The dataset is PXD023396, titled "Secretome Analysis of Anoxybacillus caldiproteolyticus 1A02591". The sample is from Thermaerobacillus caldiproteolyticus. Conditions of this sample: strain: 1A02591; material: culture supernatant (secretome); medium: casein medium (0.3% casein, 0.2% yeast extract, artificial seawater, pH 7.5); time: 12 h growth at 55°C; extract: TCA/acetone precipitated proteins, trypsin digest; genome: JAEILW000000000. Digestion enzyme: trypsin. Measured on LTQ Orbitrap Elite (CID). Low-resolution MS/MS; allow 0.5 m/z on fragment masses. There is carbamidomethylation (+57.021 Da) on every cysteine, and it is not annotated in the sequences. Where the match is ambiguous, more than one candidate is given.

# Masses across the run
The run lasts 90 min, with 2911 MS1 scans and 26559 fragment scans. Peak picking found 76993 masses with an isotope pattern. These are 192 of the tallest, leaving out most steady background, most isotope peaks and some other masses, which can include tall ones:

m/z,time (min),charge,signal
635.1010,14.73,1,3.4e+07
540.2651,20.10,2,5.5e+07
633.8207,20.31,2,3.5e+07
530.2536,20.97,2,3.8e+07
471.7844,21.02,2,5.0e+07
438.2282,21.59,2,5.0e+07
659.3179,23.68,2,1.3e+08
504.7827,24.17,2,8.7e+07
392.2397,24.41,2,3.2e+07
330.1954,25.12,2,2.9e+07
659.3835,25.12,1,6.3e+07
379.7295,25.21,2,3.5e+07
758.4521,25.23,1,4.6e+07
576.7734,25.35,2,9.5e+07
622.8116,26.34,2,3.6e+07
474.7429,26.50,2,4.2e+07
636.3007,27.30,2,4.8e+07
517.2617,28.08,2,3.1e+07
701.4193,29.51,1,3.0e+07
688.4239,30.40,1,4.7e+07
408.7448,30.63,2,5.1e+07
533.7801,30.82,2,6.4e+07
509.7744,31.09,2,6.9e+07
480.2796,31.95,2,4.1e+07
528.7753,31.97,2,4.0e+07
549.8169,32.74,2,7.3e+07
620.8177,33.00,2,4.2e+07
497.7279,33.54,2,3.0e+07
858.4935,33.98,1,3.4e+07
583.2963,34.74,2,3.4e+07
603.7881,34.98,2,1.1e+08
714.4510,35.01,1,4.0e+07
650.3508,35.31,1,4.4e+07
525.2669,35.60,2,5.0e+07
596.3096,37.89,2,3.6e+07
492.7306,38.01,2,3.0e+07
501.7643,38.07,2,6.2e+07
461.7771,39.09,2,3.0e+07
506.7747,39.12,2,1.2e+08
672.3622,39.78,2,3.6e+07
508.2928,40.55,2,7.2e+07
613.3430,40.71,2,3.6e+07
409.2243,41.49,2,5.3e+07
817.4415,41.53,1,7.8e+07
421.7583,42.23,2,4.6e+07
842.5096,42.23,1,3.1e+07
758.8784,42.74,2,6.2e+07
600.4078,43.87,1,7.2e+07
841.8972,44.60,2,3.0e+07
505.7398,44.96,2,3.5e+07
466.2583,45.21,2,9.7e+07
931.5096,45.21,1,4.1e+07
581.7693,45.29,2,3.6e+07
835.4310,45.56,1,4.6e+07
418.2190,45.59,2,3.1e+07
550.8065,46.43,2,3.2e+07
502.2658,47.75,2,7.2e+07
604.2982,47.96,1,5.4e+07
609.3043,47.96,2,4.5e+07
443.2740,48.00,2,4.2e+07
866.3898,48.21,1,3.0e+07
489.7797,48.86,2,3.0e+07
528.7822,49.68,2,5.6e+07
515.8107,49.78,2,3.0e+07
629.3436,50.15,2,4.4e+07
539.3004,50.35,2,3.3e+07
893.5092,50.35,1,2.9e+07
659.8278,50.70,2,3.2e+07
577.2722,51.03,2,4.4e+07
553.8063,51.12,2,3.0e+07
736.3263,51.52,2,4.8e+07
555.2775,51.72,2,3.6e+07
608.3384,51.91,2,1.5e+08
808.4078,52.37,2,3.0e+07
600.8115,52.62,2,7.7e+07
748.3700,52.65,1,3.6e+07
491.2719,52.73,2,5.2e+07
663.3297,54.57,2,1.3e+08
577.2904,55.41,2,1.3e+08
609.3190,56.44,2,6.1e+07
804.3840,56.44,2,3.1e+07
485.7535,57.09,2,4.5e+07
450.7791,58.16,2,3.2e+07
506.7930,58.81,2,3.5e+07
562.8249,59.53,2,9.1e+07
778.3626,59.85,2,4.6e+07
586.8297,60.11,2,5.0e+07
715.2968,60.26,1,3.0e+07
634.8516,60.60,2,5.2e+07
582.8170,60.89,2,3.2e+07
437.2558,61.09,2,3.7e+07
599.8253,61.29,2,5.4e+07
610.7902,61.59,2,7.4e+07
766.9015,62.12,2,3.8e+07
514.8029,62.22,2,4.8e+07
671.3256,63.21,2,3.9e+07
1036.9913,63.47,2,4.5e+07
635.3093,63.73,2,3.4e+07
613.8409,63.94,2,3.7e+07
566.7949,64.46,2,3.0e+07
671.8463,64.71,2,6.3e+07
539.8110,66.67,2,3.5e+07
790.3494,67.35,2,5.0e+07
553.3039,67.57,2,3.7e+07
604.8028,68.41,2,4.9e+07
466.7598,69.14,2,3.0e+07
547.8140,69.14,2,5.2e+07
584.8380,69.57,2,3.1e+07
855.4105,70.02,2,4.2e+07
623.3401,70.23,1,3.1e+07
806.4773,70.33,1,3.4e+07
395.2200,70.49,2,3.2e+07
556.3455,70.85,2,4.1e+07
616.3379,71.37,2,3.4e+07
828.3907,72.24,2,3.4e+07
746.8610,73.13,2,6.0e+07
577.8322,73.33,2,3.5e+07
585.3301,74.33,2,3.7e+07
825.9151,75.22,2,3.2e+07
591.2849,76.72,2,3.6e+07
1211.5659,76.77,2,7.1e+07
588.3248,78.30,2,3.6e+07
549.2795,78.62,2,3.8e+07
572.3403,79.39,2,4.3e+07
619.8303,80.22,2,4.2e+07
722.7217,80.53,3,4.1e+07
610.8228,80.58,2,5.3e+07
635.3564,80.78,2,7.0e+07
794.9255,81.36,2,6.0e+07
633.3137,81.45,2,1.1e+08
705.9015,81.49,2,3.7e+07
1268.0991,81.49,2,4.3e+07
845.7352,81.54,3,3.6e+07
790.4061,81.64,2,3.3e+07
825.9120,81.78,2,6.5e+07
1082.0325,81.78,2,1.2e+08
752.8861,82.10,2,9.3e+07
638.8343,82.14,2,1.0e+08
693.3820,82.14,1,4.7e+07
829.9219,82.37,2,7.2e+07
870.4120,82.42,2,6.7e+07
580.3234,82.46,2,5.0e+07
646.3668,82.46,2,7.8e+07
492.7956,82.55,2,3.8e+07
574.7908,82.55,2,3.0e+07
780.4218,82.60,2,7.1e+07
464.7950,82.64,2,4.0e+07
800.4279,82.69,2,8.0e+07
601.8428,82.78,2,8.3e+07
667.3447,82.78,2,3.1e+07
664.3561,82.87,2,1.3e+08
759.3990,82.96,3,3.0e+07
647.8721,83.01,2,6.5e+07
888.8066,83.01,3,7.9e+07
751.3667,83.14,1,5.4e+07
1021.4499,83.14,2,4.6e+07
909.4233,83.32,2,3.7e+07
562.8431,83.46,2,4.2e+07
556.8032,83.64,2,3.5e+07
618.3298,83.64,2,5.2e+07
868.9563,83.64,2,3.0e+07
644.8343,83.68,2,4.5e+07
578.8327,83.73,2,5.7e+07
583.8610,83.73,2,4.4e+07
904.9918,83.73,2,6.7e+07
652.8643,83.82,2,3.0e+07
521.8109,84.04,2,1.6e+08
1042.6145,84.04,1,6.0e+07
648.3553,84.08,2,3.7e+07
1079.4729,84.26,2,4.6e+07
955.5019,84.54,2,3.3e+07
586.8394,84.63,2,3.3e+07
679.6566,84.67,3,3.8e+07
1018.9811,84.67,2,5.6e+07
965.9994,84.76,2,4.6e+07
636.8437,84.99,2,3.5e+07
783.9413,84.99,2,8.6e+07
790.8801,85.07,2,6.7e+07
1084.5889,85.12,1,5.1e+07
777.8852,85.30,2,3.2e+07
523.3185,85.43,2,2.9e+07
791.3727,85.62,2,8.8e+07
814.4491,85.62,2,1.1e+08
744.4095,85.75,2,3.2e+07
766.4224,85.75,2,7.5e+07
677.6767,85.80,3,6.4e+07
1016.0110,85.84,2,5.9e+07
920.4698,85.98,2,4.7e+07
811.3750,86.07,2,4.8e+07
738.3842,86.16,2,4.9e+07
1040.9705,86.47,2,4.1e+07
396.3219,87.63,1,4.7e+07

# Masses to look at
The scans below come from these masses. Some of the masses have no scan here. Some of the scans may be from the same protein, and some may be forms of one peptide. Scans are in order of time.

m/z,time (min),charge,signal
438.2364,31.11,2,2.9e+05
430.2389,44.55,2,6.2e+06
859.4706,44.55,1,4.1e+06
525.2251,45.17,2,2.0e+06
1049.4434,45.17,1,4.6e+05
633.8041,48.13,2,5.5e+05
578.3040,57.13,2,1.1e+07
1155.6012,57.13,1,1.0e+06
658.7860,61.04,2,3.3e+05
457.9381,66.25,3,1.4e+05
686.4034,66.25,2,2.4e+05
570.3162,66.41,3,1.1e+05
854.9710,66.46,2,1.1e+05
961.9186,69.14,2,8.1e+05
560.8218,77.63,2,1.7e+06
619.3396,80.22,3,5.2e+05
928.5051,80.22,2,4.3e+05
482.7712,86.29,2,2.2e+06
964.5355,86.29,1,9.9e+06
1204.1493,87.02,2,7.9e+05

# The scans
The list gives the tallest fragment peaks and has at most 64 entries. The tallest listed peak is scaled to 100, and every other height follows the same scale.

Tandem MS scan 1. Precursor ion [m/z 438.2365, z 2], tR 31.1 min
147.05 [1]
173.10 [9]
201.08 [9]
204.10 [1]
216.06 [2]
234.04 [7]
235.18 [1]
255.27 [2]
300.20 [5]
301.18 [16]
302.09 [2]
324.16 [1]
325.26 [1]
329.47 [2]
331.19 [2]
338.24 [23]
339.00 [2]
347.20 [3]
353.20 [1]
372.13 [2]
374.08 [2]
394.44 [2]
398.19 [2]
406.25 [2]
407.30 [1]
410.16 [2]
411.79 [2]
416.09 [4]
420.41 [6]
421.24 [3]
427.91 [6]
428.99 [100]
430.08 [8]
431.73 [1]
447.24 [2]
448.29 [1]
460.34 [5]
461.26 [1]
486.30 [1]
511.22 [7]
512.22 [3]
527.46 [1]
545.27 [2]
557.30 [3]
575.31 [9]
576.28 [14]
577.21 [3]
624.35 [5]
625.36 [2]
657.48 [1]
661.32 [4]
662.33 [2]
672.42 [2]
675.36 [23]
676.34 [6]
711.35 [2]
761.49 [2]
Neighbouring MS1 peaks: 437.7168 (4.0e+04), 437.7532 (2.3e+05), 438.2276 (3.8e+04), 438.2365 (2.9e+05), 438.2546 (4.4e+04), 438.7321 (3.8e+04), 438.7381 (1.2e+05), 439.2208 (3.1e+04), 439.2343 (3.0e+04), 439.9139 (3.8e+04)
Suggested sequence: SLVM[+15.9949]GAPGK, probability 99%
Source protein: Carbonic anhydrase/acetyltransferase-like protein (Isoleucine patch superfamily) (HNR31_001952, A0A7V9Z6Z7, Thermaerobacillus caldiproteolyticus)
Peak labels:
301.18 y3+
576.28 y6+
675.36 y7+
338.24 y7++
201.08 b2+
300.20 b3+
575.31 b6+
557.30 b6-H2O+
173.10 a2+
428.99 prec-H2O++
577.21 y6+ isotope
676.34 y7+ isotope

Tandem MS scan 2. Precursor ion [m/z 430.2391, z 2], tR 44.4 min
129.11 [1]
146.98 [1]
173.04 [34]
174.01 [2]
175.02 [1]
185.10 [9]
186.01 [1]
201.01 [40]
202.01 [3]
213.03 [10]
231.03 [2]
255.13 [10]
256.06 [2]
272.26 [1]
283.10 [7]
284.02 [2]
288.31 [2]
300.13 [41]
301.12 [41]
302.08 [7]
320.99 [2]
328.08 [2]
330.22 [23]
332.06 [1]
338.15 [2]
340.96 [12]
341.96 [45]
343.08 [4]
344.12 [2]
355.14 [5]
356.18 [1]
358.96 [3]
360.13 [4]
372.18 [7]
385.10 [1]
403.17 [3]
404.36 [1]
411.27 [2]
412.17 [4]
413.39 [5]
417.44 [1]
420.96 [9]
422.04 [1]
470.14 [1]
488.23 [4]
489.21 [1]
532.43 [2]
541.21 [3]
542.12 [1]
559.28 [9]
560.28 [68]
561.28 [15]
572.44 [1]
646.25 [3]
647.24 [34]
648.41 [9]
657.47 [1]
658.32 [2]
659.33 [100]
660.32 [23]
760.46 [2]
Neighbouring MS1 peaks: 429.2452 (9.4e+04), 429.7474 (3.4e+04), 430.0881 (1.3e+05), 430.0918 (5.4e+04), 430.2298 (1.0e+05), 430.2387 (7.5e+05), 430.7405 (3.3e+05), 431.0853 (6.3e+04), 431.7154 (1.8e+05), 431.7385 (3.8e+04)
Compared with scan 1, the neutral mass is about 15.99 Da lighter. Shared peaks include that scan's b2+ and b3+. Shifted by that mass, divided by the ion's charge: that scan's b6+ to 559.28, y6+ to 560.28, y7+ to 659.33, y7++ to 330.22.
Suggested sequence: SLVMGAPGK, probability 99%
Source protein: Carbonic anhydrase/acetyltransferase-like protein (Isoleucine patch superfamily) (HNR31_001952, A0A7V9Z6Z7, Thermaerobacillus caldiproteolyticus)
Peak labels:
372.18 y4+
560.28 y6+
659.33 y7+
330.22 y7++
201.01 b2+
300.13 b3+
488.23 b5+
559.28 b6+
355.14 y4-NH3+
412.17 y5-NH3+
541.21 b6-H2O+
173.04 a2+
403.17 a4+
420.96 prec-H2O++
356.18 y4-NH3+ isotope
489.21 b5+ isotope
542.12 b6-H2O+ isotope
561.28 y6+ isotope
660.32 y7+ isotope

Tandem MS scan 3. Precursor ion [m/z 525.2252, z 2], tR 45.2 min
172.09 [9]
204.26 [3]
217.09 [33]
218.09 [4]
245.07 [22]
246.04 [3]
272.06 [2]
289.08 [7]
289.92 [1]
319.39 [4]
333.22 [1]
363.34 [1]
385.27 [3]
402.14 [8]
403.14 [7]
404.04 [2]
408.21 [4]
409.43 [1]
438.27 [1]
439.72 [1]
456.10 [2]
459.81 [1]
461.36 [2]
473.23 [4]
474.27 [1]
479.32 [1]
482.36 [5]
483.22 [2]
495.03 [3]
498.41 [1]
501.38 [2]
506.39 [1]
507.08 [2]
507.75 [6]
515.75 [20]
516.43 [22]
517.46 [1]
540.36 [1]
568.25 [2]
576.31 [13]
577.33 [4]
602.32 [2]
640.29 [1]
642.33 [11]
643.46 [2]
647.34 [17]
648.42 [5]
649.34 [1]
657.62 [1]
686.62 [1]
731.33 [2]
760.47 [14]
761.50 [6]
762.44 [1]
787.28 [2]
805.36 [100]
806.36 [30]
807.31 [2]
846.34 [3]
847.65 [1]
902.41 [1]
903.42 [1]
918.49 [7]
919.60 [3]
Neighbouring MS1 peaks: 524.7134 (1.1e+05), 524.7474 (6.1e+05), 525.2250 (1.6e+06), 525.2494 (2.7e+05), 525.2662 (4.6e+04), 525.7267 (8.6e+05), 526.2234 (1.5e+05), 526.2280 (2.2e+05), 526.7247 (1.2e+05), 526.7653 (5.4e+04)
Suggested sequence: MIYCYN[+0.9840]GK, probability 99%
Source protein: Carbonic anhydrase/acetyltransferase-like protein (Isoleucine patch superfamily) (HNR31_001952, A0A7V9Z6Z7, Thermaerobacillus caldiproteolyticus)
Peak labels:
204.26 y2+
319.39 y3+
482.36 y4+
642.33 y5+
805.36 y6+
918.49 y7+
245.07 b2+
408.21 b3+
846.34 b6+
217.09 a2+
516.43 prec-H2O++
483.22 y4+ isotope
643.46 y5+ isotope
806.36 y6+ isotope
919.60 y7+ isotope

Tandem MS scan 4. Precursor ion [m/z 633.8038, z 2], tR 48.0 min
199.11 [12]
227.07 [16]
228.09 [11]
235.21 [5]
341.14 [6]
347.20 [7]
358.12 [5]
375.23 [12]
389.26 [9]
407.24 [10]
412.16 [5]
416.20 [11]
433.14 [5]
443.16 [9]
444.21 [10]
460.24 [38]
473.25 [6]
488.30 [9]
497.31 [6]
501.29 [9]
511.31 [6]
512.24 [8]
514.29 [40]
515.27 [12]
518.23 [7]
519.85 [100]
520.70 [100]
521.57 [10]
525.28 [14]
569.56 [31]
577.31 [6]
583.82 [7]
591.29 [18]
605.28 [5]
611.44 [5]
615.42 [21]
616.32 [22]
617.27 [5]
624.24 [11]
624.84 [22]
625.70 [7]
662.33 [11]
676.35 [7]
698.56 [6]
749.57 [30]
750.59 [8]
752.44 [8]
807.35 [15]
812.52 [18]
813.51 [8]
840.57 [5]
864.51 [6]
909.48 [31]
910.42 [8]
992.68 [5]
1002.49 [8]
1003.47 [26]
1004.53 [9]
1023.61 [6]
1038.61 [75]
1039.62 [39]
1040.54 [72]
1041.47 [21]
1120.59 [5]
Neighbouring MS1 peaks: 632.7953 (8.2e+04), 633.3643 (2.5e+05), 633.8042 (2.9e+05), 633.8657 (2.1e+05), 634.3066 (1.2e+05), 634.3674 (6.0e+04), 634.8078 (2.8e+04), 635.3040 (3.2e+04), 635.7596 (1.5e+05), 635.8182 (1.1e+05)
Suggested sequence: IIMCSAMGQQK, probability 99%
Source protein: Two-component system chemotaxis response regulator CheY (HNR31_003251, A0A7V9Z9G5, Thermaerobacillus caldiproteolyticus)
Peak labels:
460.24 y4+
591.29 y5+
662.33 y6+
749.57 y7+
375.23 y7++
909.48 y8+
1040.54 y9+
520.70 y9++
227.07 b2+
358.12 b3+
518.23 b4+
605.28 b5+
676.35 b6+
807.35 b7+
864.51 b8+
992.68 b9+
1120.59 b10+
443.16 y4-NH3+
199.11 a2+
624.84 prec-H2O++
750.59 y7+ isotope
910.42 y8+ isotope
1041.47 y9+ isotope

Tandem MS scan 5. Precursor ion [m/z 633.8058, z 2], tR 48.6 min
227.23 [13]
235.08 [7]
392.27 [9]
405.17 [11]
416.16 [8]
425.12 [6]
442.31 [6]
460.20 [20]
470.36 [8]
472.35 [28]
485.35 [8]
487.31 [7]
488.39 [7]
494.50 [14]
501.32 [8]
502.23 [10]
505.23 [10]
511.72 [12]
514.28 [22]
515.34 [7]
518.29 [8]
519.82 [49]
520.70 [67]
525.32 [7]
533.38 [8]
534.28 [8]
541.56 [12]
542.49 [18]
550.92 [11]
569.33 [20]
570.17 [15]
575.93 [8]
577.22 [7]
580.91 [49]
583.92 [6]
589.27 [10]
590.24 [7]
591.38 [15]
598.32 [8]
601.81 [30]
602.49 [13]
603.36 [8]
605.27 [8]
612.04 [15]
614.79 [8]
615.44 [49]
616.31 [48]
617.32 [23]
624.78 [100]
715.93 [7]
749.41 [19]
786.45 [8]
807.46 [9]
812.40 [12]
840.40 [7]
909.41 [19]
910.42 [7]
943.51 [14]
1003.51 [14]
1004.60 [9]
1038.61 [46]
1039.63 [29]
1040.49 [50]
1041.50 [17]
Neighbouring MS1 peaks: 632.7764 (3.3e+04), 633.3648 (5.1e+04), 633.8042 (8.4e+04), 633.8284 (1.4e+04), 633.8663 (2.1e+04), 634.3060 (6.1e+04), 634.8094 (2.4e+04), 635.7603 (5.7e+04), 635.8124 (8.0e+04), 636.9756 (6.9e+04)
The same precursor as scan 4. Recurring here: scan 4's b5+, b7+, y4+, y5+, y7+, y8+, y9+ and y9++.
Suggested sequence: IIMCSAMGQQK, probability 99%
Source protein: Two-component system chemotaxis response regulator CheY (HNR31_003251, A0A7V9Z9G5, Thermaerobacillus caldiproteolyticus)
Peak labels:
460.20 y4+
591.38 y5+
749.41 y7+
909.41 y8+
1040.49 y9+
520.70 y9++
227.23 b2+
518.29 b4+
605.27 b5+
807.46 b7+
442.31 y4-H2O+
624.78 prec-H2O++
910.42 y8+ isotope
1041.50 y9+ isotope

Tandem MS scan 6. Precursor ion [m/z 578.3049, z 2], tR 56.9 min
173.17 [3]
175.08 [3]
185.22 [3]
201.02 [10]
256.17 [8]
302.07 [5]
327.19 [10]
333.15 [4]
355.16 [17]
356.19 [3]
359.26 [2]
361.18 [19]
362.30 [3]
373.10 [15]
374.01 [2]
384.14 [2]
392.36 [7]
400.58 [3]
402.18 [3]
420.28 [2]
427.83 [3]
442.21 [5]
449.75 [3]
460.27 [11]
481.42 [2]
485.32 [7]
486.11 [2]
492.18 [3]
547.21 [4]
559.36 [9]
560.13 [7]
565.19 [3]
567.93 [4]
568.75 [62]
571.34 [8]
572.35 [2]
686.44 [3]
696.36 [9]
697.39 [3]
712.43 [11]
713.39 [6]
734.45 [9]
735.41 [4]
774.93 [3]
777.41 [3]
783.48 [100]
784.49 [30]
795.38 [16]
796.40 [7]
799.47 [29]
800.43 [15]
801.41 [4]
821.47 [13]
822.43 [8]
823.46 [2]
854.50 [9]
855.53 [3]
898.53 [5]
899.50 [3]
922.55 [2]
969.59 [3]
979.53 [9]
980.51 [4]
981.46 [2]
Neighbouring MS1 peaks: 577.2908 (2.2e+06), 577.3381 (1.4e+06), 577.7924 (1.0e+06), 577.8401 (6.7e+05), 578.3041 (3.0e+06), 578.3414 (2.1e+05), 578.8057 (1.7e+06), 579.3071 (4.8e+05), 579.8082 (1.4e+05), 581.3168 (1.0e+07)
Suggested sequence: GDEAPIIVGER, probability 99%
Source protein: Carbonic anhydrase/acetyltransferase-like protein (Isoleucine patch superfamily) (HNR31_001952, A0A7V9Z6Z7, Thermaerobacillus caldiproteolyticus)
Peak labels:
175.08 y1+
361.18 y3+
460.27 y4+
686.44 y6+
783.48 y7+
392.36 y7++
854.50 y8+
427.83 y8++
173.17 b2+
302.07 b3+
373.10 b4+
696.36 b7+
795.38 b8+
981.46 b10+
355.16 b4-H2O+
565.19 b6-H2O+
777.41 b8-H2O+
356.19 b4-H2O+ isotope
362.30 y3+ isotope
374.01 b4+ isotope
697.39 b7+ isotope
784.49 y7+ isotope
796.40 b8+ isotope
855.53 y8+ isotope

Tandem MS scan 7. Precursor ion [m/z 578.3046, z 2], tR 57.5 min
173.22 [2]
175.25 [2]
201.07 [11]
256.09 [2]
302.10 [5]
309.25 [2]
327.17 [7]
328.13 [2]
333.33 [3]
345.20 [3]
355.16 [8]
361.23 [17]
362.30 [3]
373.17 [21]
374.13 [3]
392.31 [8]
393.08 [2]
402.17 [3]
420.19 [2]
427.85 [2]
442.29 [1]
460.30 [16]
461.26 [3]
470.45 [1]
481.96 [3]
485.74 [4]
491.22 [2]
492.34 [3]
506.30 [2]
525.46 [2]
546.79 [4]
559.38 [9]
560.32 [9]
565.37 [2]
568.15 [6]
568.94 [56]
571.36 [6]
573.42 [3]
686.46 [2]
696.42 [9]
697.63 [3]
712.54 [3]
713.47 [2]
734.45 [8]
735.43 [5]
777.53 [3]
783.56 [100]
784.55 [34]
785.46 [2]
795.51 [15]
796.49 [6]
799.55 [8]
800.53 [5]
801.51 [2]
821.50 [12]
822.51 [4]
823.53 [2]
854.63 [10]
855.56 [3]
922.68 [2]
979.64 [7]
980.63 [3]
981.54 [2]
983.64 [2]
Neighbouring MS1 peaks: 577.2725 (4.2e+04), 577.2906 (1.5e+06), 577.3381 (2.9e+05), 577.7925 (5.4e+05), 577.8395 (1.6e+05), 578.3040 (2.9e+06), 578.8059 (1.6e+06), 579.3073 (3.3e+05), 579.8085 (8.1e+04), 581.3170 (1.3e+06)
The same precursor as scan 6. Recurring here: that scan's b10+, y1+, y3+, y4+, y7+, y7++, y8+ and y8++.
Suggested sequence: GDEAPIIVGER, probability 99%
Source protein: Carbonic anhydrase/acetyltransferase-like protein (Isoleucine patch superfamily) (HNR31_001952, A0A7V9Z6Z7, Thermaerobacillus caldiproteolyticus)
Peak labels:
175.25 y1+
361.23 y3+
460.30 y4+
573.42 y5+
783.56 y7+
392.31 y7++
854.63 y8+
427.85 y8++
492.34 y9++
302.10 b3+
373.17 b4+
696.42 b7+
795.51 b8+
981.54 b10+
355.16 b4-H2O+
565.37 b6-H2O+
777.53 b8-H2O+
345.20 a4+
568.94 prec-H2O++
362.30 y3+ isotope
374.13 b4+ isotope
461.26 y4+ isotope
784.55 y7+ isotope
796.49 b8+ isotope
855.56 y8+ isotope

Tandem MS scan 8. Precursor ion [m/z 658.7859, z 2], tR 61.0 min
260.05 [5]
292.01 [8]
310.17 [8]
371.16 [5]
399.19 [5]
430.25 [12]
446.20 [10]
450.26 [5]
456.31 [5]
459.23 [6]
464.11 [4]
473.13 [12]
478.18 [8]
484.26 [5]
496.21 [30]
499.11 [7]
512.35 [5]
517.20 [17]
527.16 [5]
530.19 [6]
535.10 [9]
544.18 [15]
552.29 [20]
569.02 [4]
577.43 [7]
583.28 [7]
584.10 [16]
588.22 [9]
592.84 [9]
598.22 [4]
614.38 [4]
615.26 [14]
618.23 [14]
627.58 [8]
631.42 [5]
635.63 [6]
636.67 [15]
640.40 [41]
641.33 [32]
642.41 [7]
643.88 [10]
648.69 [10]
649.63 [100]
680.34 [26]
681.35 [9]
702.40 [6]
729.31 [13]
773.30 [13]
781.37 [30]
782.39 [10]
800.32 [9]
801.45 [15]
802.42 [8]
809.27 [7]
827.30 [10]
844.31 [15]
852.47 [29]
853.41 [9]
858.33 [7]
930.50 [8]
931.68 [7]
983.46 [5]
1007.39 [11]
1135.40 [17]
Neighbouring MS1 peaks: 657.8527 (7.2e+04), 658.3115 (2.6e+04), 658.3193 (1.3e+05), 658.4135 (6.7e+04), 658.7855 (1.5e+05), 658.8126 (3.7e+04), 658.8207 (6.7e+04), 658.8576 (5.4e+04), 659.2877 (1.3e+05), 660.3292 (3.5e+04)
Suggested sequence: SELEENAAYQY, probability 99%
Source protein: Glucose-6-phosphate isomerase (pgi, A0A7W0BZ26, Thermaerobacillus caldiproteolyticus)
Peak labels:
310.17 y2+
473.13 y3+
544.18 y4+
615.26 y5+
729.31 y6+
858.33 y7+
459.23 b4+
588.22 b5+
773.30 b7+
844.31 b8+
1007.39 b9+
1135.40 b10+
292.01 y2-H2O+
527.16 y4-NH3+
598.22 y5-NH3+
827.30 b8-NH3+
649.63 prec-H2O++

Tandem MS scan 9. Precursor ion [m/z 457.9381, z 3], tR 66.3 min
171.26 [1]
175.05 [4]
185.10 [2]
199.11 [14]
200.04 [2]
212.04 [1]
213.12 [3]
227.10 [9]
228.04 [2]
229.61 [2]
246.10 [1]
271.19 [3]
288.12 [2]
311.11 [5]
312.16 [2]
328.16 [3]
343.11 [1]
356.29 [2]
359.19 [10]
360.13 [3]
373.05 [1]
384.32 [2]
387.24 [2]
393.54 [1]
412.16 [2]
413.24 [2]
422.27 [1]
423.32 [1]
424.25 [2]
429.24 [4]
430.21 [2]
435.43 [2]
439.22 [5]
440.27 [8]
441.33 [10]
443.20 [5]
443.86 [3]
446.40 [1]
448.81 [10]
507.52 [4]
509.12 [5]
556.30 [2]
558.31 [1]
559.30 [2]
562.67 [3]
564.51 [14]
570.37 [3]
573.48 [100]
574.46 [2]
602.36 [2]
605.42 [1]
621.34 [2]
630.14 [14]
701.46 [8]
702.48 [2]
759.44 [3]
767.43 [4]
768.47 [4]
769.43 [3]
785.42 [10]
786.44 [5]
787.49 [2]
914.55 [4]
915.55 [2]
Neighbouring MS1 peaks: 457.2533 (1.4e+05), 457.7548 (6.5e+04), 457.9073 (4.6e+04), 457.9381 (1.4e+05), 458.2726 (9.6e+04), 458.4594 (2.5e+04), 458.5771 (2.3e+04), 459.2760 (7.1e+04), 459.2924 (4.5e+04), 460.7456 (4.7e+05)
Suggested sequence: LIEKEPGFVAIR, probability 99%
Source protein: Heme-degrading monooxygenase HmoA (HNR31_001578, A0A7V9Z679, Thermaerobacillus caldiproteolyticus)
Peak labels:
175.05 y1+
288.12 y2+
359.19 y3+
229.61 y4++
759.44 y7+
573.48 y10++
630.14 y11++
227.10 b2+
767.43 b7+
914.55 b8+
271.19 y2-NH3+
440.27 y4-H2O+
441.33 y4-NH3+
564.51 y10-H2O++
448.81 b8-H2O++
199.11 a2+
328.16 a3+
360.13 y3+ isotope
915.55 b8+ isotope

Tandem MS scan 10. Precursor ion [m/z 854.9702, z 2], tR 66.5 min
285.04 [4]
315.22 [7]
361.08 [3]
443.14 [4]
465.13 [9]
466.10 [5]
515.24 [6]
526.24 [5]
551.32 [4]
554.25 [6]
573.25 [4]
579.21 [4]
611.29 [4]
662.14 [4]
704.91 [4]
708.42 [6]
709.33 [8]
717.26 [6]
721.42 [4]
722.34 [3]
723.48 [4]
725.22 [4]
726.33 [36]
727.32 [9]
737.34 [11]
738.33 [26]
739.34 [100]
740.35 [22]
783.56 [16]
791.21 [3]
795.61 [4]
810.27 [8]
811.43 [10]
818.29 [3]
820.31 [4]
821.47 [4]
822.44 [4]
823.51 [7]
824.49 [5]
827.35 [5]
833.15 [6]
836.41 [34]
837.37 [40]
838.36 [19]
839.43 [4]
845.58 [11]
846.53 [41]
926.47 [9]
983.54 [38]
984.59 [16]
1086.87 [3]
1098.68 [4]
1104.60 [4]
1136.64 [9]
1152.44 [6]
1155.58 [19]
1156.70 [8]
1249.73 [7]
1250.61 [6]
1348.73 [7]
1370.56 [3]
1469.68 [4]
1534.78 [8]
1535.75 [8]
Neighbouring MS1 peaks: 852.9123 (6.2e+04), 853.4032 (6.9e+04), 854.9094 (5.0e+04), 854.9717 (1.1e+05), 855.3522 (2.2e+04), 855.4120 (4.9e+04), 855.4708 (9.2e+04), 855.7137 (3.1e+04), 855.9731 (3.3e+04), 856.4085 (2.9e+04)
Against scan 6, the neutral mass is about 553.33 Da heavier. The peaks in common include scan 6's y3+ and y7+. Moved by the same mass: that scan's b2+ to 726.33 (b7+ here), b4+ to 926.47 (b9+ here), b7+ to 1249.73 (b12+ here), b8+ to 1348.73 (b13+ here), b10+ to 1534.78 (b15+ here).
Suggested sequence: NAVLRGDEAPIIVGER, probability 99%
Source protein: Carbonic anhydrase/acetyltransferase-like protein (Isoleucine patch superfamily) (HNR31_001952, A0A7V9Z6Z7, Thermaerobacillus caldiproteolyticus)
Peak labels:
361.08 y3+
573.25 y5+
783.56 y7+
983.54 y9+
1098.68 y10+
1155.58 y11+
285.04 b3+
554.25 b5+
611.29 b6+
726.33 b7+
926.47 b9+
1136.64 b11+
1249.73 b12+
1348.73 b13+
1534.78 b15+
443.14 y4-NH3+
708.42 b7-H2O+
709.33 b7-NH3+
837.37 b8-H2O+
526.24 a5+
727.32 b7+ isotope
984.59 y9+ isotope
1156.70 y11+ isotope
1250.61 b12+ isotope
1535.75 b15+ isotope

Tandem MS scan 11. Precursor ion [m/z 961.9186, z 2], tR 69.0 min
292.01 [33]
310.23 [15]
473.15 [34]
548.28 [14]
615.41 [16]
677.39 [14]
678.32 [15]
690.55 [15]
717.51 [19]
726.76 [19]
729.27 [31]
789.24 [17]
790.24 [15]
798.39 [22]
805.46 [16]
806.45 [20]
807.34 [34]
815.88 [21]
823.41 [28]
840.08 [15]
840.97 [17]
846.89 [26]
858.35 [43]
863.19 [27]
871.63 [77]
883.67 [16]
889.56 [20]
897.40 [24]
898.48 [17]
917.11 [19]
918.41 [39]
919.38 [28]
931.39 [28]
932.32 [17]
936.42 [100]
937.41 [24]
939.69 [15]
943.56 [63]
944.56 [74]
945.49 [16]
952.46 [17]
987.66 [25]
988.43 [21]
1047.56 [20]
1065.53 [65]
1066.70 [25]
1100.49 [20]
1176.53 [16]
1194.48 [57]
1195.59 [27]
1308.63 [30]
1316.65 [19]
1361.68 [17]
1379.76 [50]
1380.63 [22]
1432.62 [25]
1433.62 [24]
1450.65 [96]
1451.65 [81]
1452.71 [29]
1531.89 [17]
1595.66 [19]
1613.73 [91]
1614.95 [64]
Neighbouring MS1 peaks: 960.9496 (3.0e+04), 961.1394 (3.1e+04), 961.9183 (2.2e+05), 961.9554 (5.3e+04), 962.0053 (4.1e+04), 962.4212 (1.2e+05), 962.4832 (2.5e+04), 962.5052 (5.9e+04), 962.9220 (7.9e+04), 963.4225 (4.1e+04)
Compared with scan 8, the neutral mass is about 606.27 Da heavier. Shared peaks include scan 8's y2+, y3+, y5+, y6+ and y7+. Shifted by that mass: that scan's b4+ to 1065.53 (b9+ here), b5+ to 1194.48 (b10+ here), b7+ to 1379.76 (b12+ here), b8+ to 1450.65 (b13+ here), b9+ to 1613.73 (b14+ here).
Suggested sequence: EDFSKSELEENAAYQY, probability 99%
Source protein: Glucose-6-phosphate isomerase (pgi, A0A7W0BZ26, Thermaerobacillus caldiproteolyticus)
Peak labels:
310.23 y2+
473.15 y3+
615.41 y5+
729.27 y6+
858.35 y7+
1100.49 y9+
1316.65 y11+
840.08 y14++
897.40 y15++
823.41 b7+
936.42 b8+
1065.53 b9+
1194.48 b10+
1308.63 b11+
1379.76 b12+
690.55 b12++
1450.65 b13+
1613.73 b14+
807.34 b14++
871.63 b15++
677.39 b6-NH3+
805.46 b7-H2O+
806.45 b7-NH3+
918.41 b8-H2O+
1047.56 b9-H2O+
1176.53 b10-H2O+
1361.68 b12-H2O+
1432.62 b13-H2O+
1595.66 b14-H2O+
937.41 b8+ isotope
1066.70 b9+ isotope
1195.59 b10+ isotope
1380.63 b12+ isotope
1451.65 b13+ isotope

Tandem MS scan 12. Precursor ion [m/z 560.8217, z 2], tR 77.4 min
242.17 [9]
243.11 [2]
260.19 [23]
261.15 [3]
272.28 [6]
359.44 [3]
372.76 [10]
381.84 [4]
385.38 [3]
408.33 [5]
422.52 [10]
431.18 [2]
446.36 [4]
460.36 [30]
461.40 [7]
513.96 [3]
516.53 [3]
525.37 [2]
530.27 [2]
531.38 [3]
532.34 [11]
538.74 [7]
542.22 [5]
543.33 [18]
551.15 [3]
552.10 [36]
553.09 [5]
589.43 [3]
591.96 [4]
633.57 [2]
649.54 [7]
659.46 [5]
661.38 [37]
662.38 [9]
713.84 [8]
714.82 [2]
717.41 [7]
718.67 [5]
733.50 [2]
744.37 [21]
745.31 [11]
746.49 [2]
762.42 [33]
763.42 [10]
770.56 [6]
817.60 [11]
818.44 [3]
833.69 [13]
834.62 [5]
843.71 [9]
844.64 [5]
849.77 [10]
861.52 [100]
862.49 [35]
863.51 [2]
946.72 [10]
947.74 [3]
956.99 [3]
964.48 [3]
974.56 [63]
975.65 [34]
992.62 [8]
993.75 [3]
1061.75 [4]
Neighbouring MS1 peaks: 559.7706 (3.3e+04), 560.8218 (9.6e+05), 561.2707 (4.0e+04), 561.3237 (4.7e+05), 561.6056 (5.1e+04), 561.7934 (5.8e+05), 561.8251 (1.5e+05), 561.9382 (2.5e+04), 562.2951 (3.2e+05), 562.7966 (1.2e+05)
Suggested sequence: RDLFETVLK, probability 99%
Source protein: Glucose-6-phosphate isomerase (pgi, A0A7W0BZ26, Thermaerobacillus caldiproteolyticus)
Peak labels:
260.19 y2+
359.44 y3+
460.36 y4+
589.43 y5+
964.48 y8+
272.28 b2+
385.38 b3+
532.34 b4+
661.38 b5+
762.42 b6+
861.52 b7+
974.56 b8+
242.17 y2-H2O+
744.37 b6-H2O+
552.10 prec-H2O++
461.40 y4+ isotope
662.38 b5+ isotope
745.31 b6-H2O+ isotope
763.42 b6+ isotope
862.49 b7+ isotope
975.65 b8+ isotope

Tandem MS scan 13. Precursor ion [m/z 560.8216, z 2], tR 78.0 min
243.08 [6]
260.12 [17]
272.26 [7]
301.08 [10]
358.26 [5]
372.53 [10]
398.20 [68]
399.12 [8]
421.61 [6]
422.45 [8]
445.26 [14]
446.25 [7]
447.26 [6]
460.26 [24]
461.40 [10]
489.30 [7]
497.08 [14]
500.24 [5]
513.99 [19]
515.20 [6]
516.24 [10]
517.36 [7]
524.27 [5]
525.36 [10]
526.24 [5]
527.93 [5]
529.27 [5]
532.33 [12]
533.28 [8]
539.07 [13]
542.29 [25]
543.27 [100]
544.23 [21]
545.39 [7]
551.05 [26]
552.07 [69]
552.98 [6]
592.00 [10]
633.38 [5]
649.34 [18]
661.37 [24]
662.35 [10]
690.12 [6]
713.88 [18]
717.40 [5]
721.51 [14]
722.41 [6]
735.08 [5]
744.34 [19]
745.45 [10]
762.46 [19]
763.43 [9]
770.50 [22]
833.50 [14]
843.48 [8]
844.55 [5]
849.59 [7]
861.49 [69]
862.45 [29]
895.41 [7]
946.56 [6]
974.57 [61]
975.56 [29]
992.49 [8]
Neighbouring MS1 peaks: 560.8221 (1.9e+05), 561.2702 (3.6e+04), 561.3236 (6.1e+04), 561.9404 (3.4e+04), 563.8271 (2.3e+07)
The same precursor as scan 12. The peaks in common include scan 12's b2+, b4+, b5+, b6+, b7+, b8+, y2+ and y4+.
Suggested sequence: RDLFETVLK, probability 99%
Source protein: Glucose-6-phosphate isomerase (pgi, A0A7W0BZ26, Thermaerobacillus caldiproteolyticus)
Peak labels:
260.12 y2+
460.26 y4+
849.59 y7+
272.26 b2+
532.33 b4+
661.37 b5+
762.46 b6+
861.49 b7+
974.57 b8+
744.34 b6-H2O+
843.48 b7-H2O+
633.38 a5+
833.50 a7+
552.07 prec-H2O++
461.40 y4+ isotope
662.35 b5+ isotope
745.45 b6-H2O+ isotope
763.43 b6+ isotope
862.45 b7+ isotope
975.56 b8+ isotope

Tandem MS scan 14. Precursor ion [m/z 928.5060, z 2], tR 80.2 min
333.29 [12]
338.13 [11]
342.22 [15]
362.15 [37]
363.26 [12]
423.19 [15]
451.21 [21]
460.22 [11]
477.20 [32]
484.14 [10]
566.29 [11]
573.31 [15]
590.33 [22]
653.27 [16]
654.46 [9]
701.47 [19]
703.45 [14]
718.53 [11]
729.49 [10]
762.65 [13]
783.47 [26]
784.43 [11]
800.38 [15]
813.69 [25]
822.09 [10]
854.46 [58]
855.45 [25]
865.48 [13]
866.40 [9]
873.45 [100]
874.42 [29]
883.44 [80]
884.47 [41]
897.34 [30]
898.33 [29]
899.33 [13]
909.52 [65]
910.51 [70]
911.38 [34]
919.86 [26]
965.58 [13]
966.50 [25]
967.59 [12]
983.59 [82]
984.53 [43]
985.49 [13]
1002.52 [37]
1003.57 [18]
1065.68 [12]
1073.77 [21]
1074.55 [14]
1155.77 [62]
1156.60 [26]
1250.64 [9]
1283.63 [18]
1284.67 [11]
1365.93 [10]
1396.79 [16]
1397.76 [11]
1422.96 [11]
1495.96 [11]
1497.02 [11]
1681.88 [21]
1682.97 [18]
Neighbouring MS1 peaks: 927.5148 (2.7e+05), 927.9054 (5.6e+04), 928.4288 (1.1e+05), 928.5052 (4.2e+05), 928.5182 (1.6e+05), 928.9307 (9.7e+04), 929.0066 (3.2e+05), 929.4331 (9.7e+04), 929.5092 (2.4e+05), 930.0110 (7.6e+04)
Against scan 10, this peptide measures about 147.07 Da heavier. The peaks in common include scan 10's y5+, y7+, y9+ and y11+. Moved by the same mass: that scan's b5+ to 701.47 (b6+ here), b7+ to 873.45 (b8+ here), b11+ to 1283.63 (b12+ here), b12+ to 1396.79 (b13+ here), b13+ to 1495.96 (b14+ here).
Suggested sequence: FNAVLRGDEAPIIVGER, probability 99%
Source protein: Carbonic anhydrase/acetyltransferase-like protein (Isoleucine patch superfamily) (HNR31_001952, A0A7V9Z6Z7, Thermaerobacillus caldiproteolyticus)
Peak labels:
460.22 y4+
573.31 y5+
783.47 y7+
854.46 y8+
983.59 y9+
1155.77 y11+
762.65 y14++
333.29 b3+
701.47 b6+
873.45 b8+
1002.52 b9+
1283.63 b12+
1396.79 b13+
1495.96 b14+
1681.88 b16+
965.58 y9-H2O+
966.50 y9-NH3+
784.43 y7+ isotope
874.42 b8+ isotope
967.59 y9-NH3+ isotope
984.53 y9+ isotope
1003.57 b9+ isotope
1156.60 y11+ isotope
1284.67 b12+ isotope
1397.76 b13+ isotope
1497.02 b14+ isotope
1682.97 b16+ isotope

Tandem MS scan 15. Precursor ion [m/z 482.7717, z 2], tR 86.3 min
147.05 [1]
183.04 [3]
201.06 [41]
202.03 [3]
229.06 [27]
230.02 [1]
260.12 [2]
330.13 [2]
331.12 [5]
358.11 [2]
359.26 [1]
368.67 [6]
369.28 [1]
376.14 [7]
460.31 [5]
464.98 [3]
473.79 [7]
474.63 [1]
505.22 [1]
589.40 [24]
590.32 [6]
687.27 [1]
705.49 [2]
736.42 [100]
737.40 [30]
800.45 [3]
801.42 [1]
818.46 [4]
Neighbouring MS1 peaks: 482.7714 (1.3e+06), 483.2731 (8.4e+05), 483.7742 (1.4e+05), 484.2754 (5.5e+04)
Against scan 13, this peptide measures about 156.10 Da lighter. The peaks in common include that scan's y2+ and y4+. Moved by the same mass: scan 13's b4+ to 376.14 (b3+ here), b5+ to 505.22 (b4+ here), b8+ to 818.46 (b7+ here).
Suggested sequence: DLFETVLK, probability 99%
Source protein: Glucose-6-phosphate isomerase (pgi, A0A7W0BZ26, Thermaerobacillus caldiproteolyticus)
Peak labels:
260.12 y2+
460.31 y4+
589.40 y5+
736.42 y6+
368.67 y6++
229.06 b2+
376.14 b3+
505.22 b4+
818.46 b7+
358.11 b3-H2O+
800.45 b7-H2O+
201.06 a2+
473.79 prec-H2O++
590.32 y5+ isotope
737.40 y6+ isotope

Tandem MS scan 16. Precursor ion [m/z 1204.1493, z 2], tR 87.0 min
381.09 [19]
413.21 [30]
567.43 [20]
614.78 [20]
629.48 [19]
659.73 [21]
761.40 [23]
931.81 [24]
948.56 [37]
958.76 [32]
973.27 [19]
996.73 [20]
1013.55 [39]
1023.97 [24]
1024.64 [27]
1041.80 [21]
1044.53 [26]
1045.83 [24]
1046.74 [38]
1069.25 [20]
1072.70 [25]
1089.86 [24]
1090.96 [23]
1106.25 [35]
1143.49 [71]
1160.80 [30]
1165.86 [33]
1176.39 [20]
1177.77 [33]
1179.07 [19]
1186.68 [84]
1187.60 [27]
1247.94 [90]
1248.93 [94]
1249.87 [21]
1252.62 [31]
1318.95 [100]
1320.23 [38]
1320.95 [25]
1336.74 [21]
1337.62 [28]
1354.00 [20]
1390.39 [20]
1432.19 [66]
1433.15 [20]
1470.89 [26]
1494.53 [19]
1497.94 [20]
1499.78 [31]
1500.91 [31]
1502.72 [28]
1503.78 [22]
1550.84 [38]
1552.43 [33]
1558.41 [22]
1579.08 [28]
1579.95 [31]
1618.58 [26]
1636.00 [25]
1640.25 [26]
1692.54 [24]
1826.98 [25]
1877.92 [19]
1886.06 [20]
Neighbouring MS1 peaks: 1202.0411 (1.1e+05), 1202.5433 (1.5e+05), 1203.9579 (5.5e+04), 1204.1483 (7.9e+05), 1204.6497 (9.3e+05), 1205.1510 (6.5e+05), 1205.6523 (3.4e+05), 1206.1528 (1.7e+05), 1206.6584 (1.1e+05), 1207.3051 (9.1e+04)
Suggested sequence: TPSIDDTVFIAPGAHIIGDVAIGK, probability 70%
Source protein: Carbonic anhydrase/acetyltransferase-like protein (Isoleucine patch superfamily) (HNR31_001952, A0A7V9Z6Z7, Thermaerobacillus caldiproteolyticus), if the peptide is right
Peak labels:
1247.94 y13+
1318.95 y14+
1432.19 y15+
1579.08 y16+
629.48 b6+
1089.86 b10+
1160.80 b11+
1636.00 b16+
1072.70 b10-NH3+
1433.15 y15+ isotope
1579.95 y16+ isotope

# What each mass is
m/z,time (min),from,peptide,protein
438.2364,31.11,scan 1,SLVM[+15.9949]GAPGK,Carbonic anhydrase/acetyltransferase-like protein (Isoleucine patch superfamily) (A0A7V9Z6Z7)
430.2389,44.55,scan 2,SLVMGAPGK,Carbonic anhydrase/acetyltransferase-like protein (Isoleucine patch superfamily) (A0A7V9Z6Z7)
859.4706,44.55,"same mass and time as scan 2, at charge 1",SLVMGAPGK,Carbonic anhydrase/acetyltransferase-like protein (Isoleucine patch superfamily) (A0A7V9Z6Z7)
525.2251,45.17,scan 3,MIYCYN[+0.9840]GK,Carbonic anhydrase/acetyltransferase-like protein (Isoleucine patch superfamily) (A0A7V9Z6Z7)
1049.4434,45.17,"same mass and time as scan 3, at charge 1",MIYCYN[+0.9840]GK,Carbonic anhydrase/acetyltransferase-like protein (Isoleucine patch superfamily) (A0A7V9Z6Z7)
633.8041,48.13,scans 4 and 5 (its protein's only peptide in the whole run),IIMCSAMGQQK,Two-component system chemotaxis response regulator CheY (A0A7V9Z9G5) (rests on one peptide)
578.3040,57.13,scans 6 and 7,GDEAPIIVGER,Carbonic anhydrase/acetyltransferase-like protein (Isoleucine patch superfamily) (A0A7V9Z6Z7)
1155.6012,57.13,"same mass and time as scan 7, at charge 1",GDEAPIIVGER,Carbonic anhydrase/acetyltransferase-like protein (Isoleucine patch superfamily) (A0A7V9Z6Z7)
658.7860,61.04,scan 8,SELEENAAYQY,pgi
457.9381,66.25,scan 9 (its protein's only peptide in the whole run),LIEKEPGFVAIR,Heme-degrading monooxygenase HmoA (A0A7V9Z679) (rests on one peptide)
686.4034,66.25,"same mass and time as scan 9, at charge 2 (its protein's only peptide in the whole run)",LIEKEPGFVAIR,Heme-degrading monooxygenase HmoA (A0A7V9Z679) (rests on one peptide)
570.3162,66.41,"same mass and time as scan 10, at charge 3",NAVLRGDEAPIIVGER,Carbonic anhydrase/acetyltransferase-like protein (Isoleucine patch superfamily) (A0A7V9Z6Z7)
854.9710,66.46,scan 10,NAVLRGDEAPIIVGER,Carbonic anhydrase/acetyltransferase-like protein (Isoleucine patch superfamily) (A0A7V9Z6Z7)
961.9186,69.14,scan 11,EDFSKSELEENAAYQY,pgi
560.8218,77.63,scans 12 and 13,RDLFETVLK,pgi
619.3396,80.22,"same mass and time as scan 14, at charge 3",FNAVLRGDEAPIIVGER,Carbonic anhydrase/acetyltransferase-like protein (Isoleucine patch superfamily) (A0A7V9Z6Z7)
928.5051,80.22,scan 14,FNAVLRGDEAPIIVGER,Carbonic anhydrase/acetyltransferase-like protein (Isoleucine patch superfamily) (A0A7V9Z6Z7)
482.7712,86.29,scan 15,DLFETVLK,pgi
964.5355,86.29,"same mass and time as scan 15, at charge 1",DLFETVLK,pgi
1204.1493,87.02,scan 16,TPSIDDTVFIAPGAHIIGDVAIGK (uncertain),"Carbonic anhydrase/acetyltransferase-like protein (Isoleucine patch superfamily) (A0A7V9Z6Z7), if the peptide is right"

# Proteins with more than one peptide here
- Scans 1, 2, 3, 6, 7, 10 and 14: 5 peptides of Carbonic anhydrase/acetyltransferase-like protein (Isoleucine patch superfamily) (HNR31_001952, A0A7V9Z6Z7, Thermaerobacillus caldiproteolyticus). These scans cover residues 1-8, 38-54 and 130-138 of its 178 residues. Scan 16 may belong here too.
- Scans 8, 11, 12, 13 and 15: 4 peptides of Glucose-6-phosphate isomerase (pgi, A0A7W0BZ26, Thermaerobacillus caldiproteolyticus). These scans cover residues 238-253 and 322-330 of its 449 residues.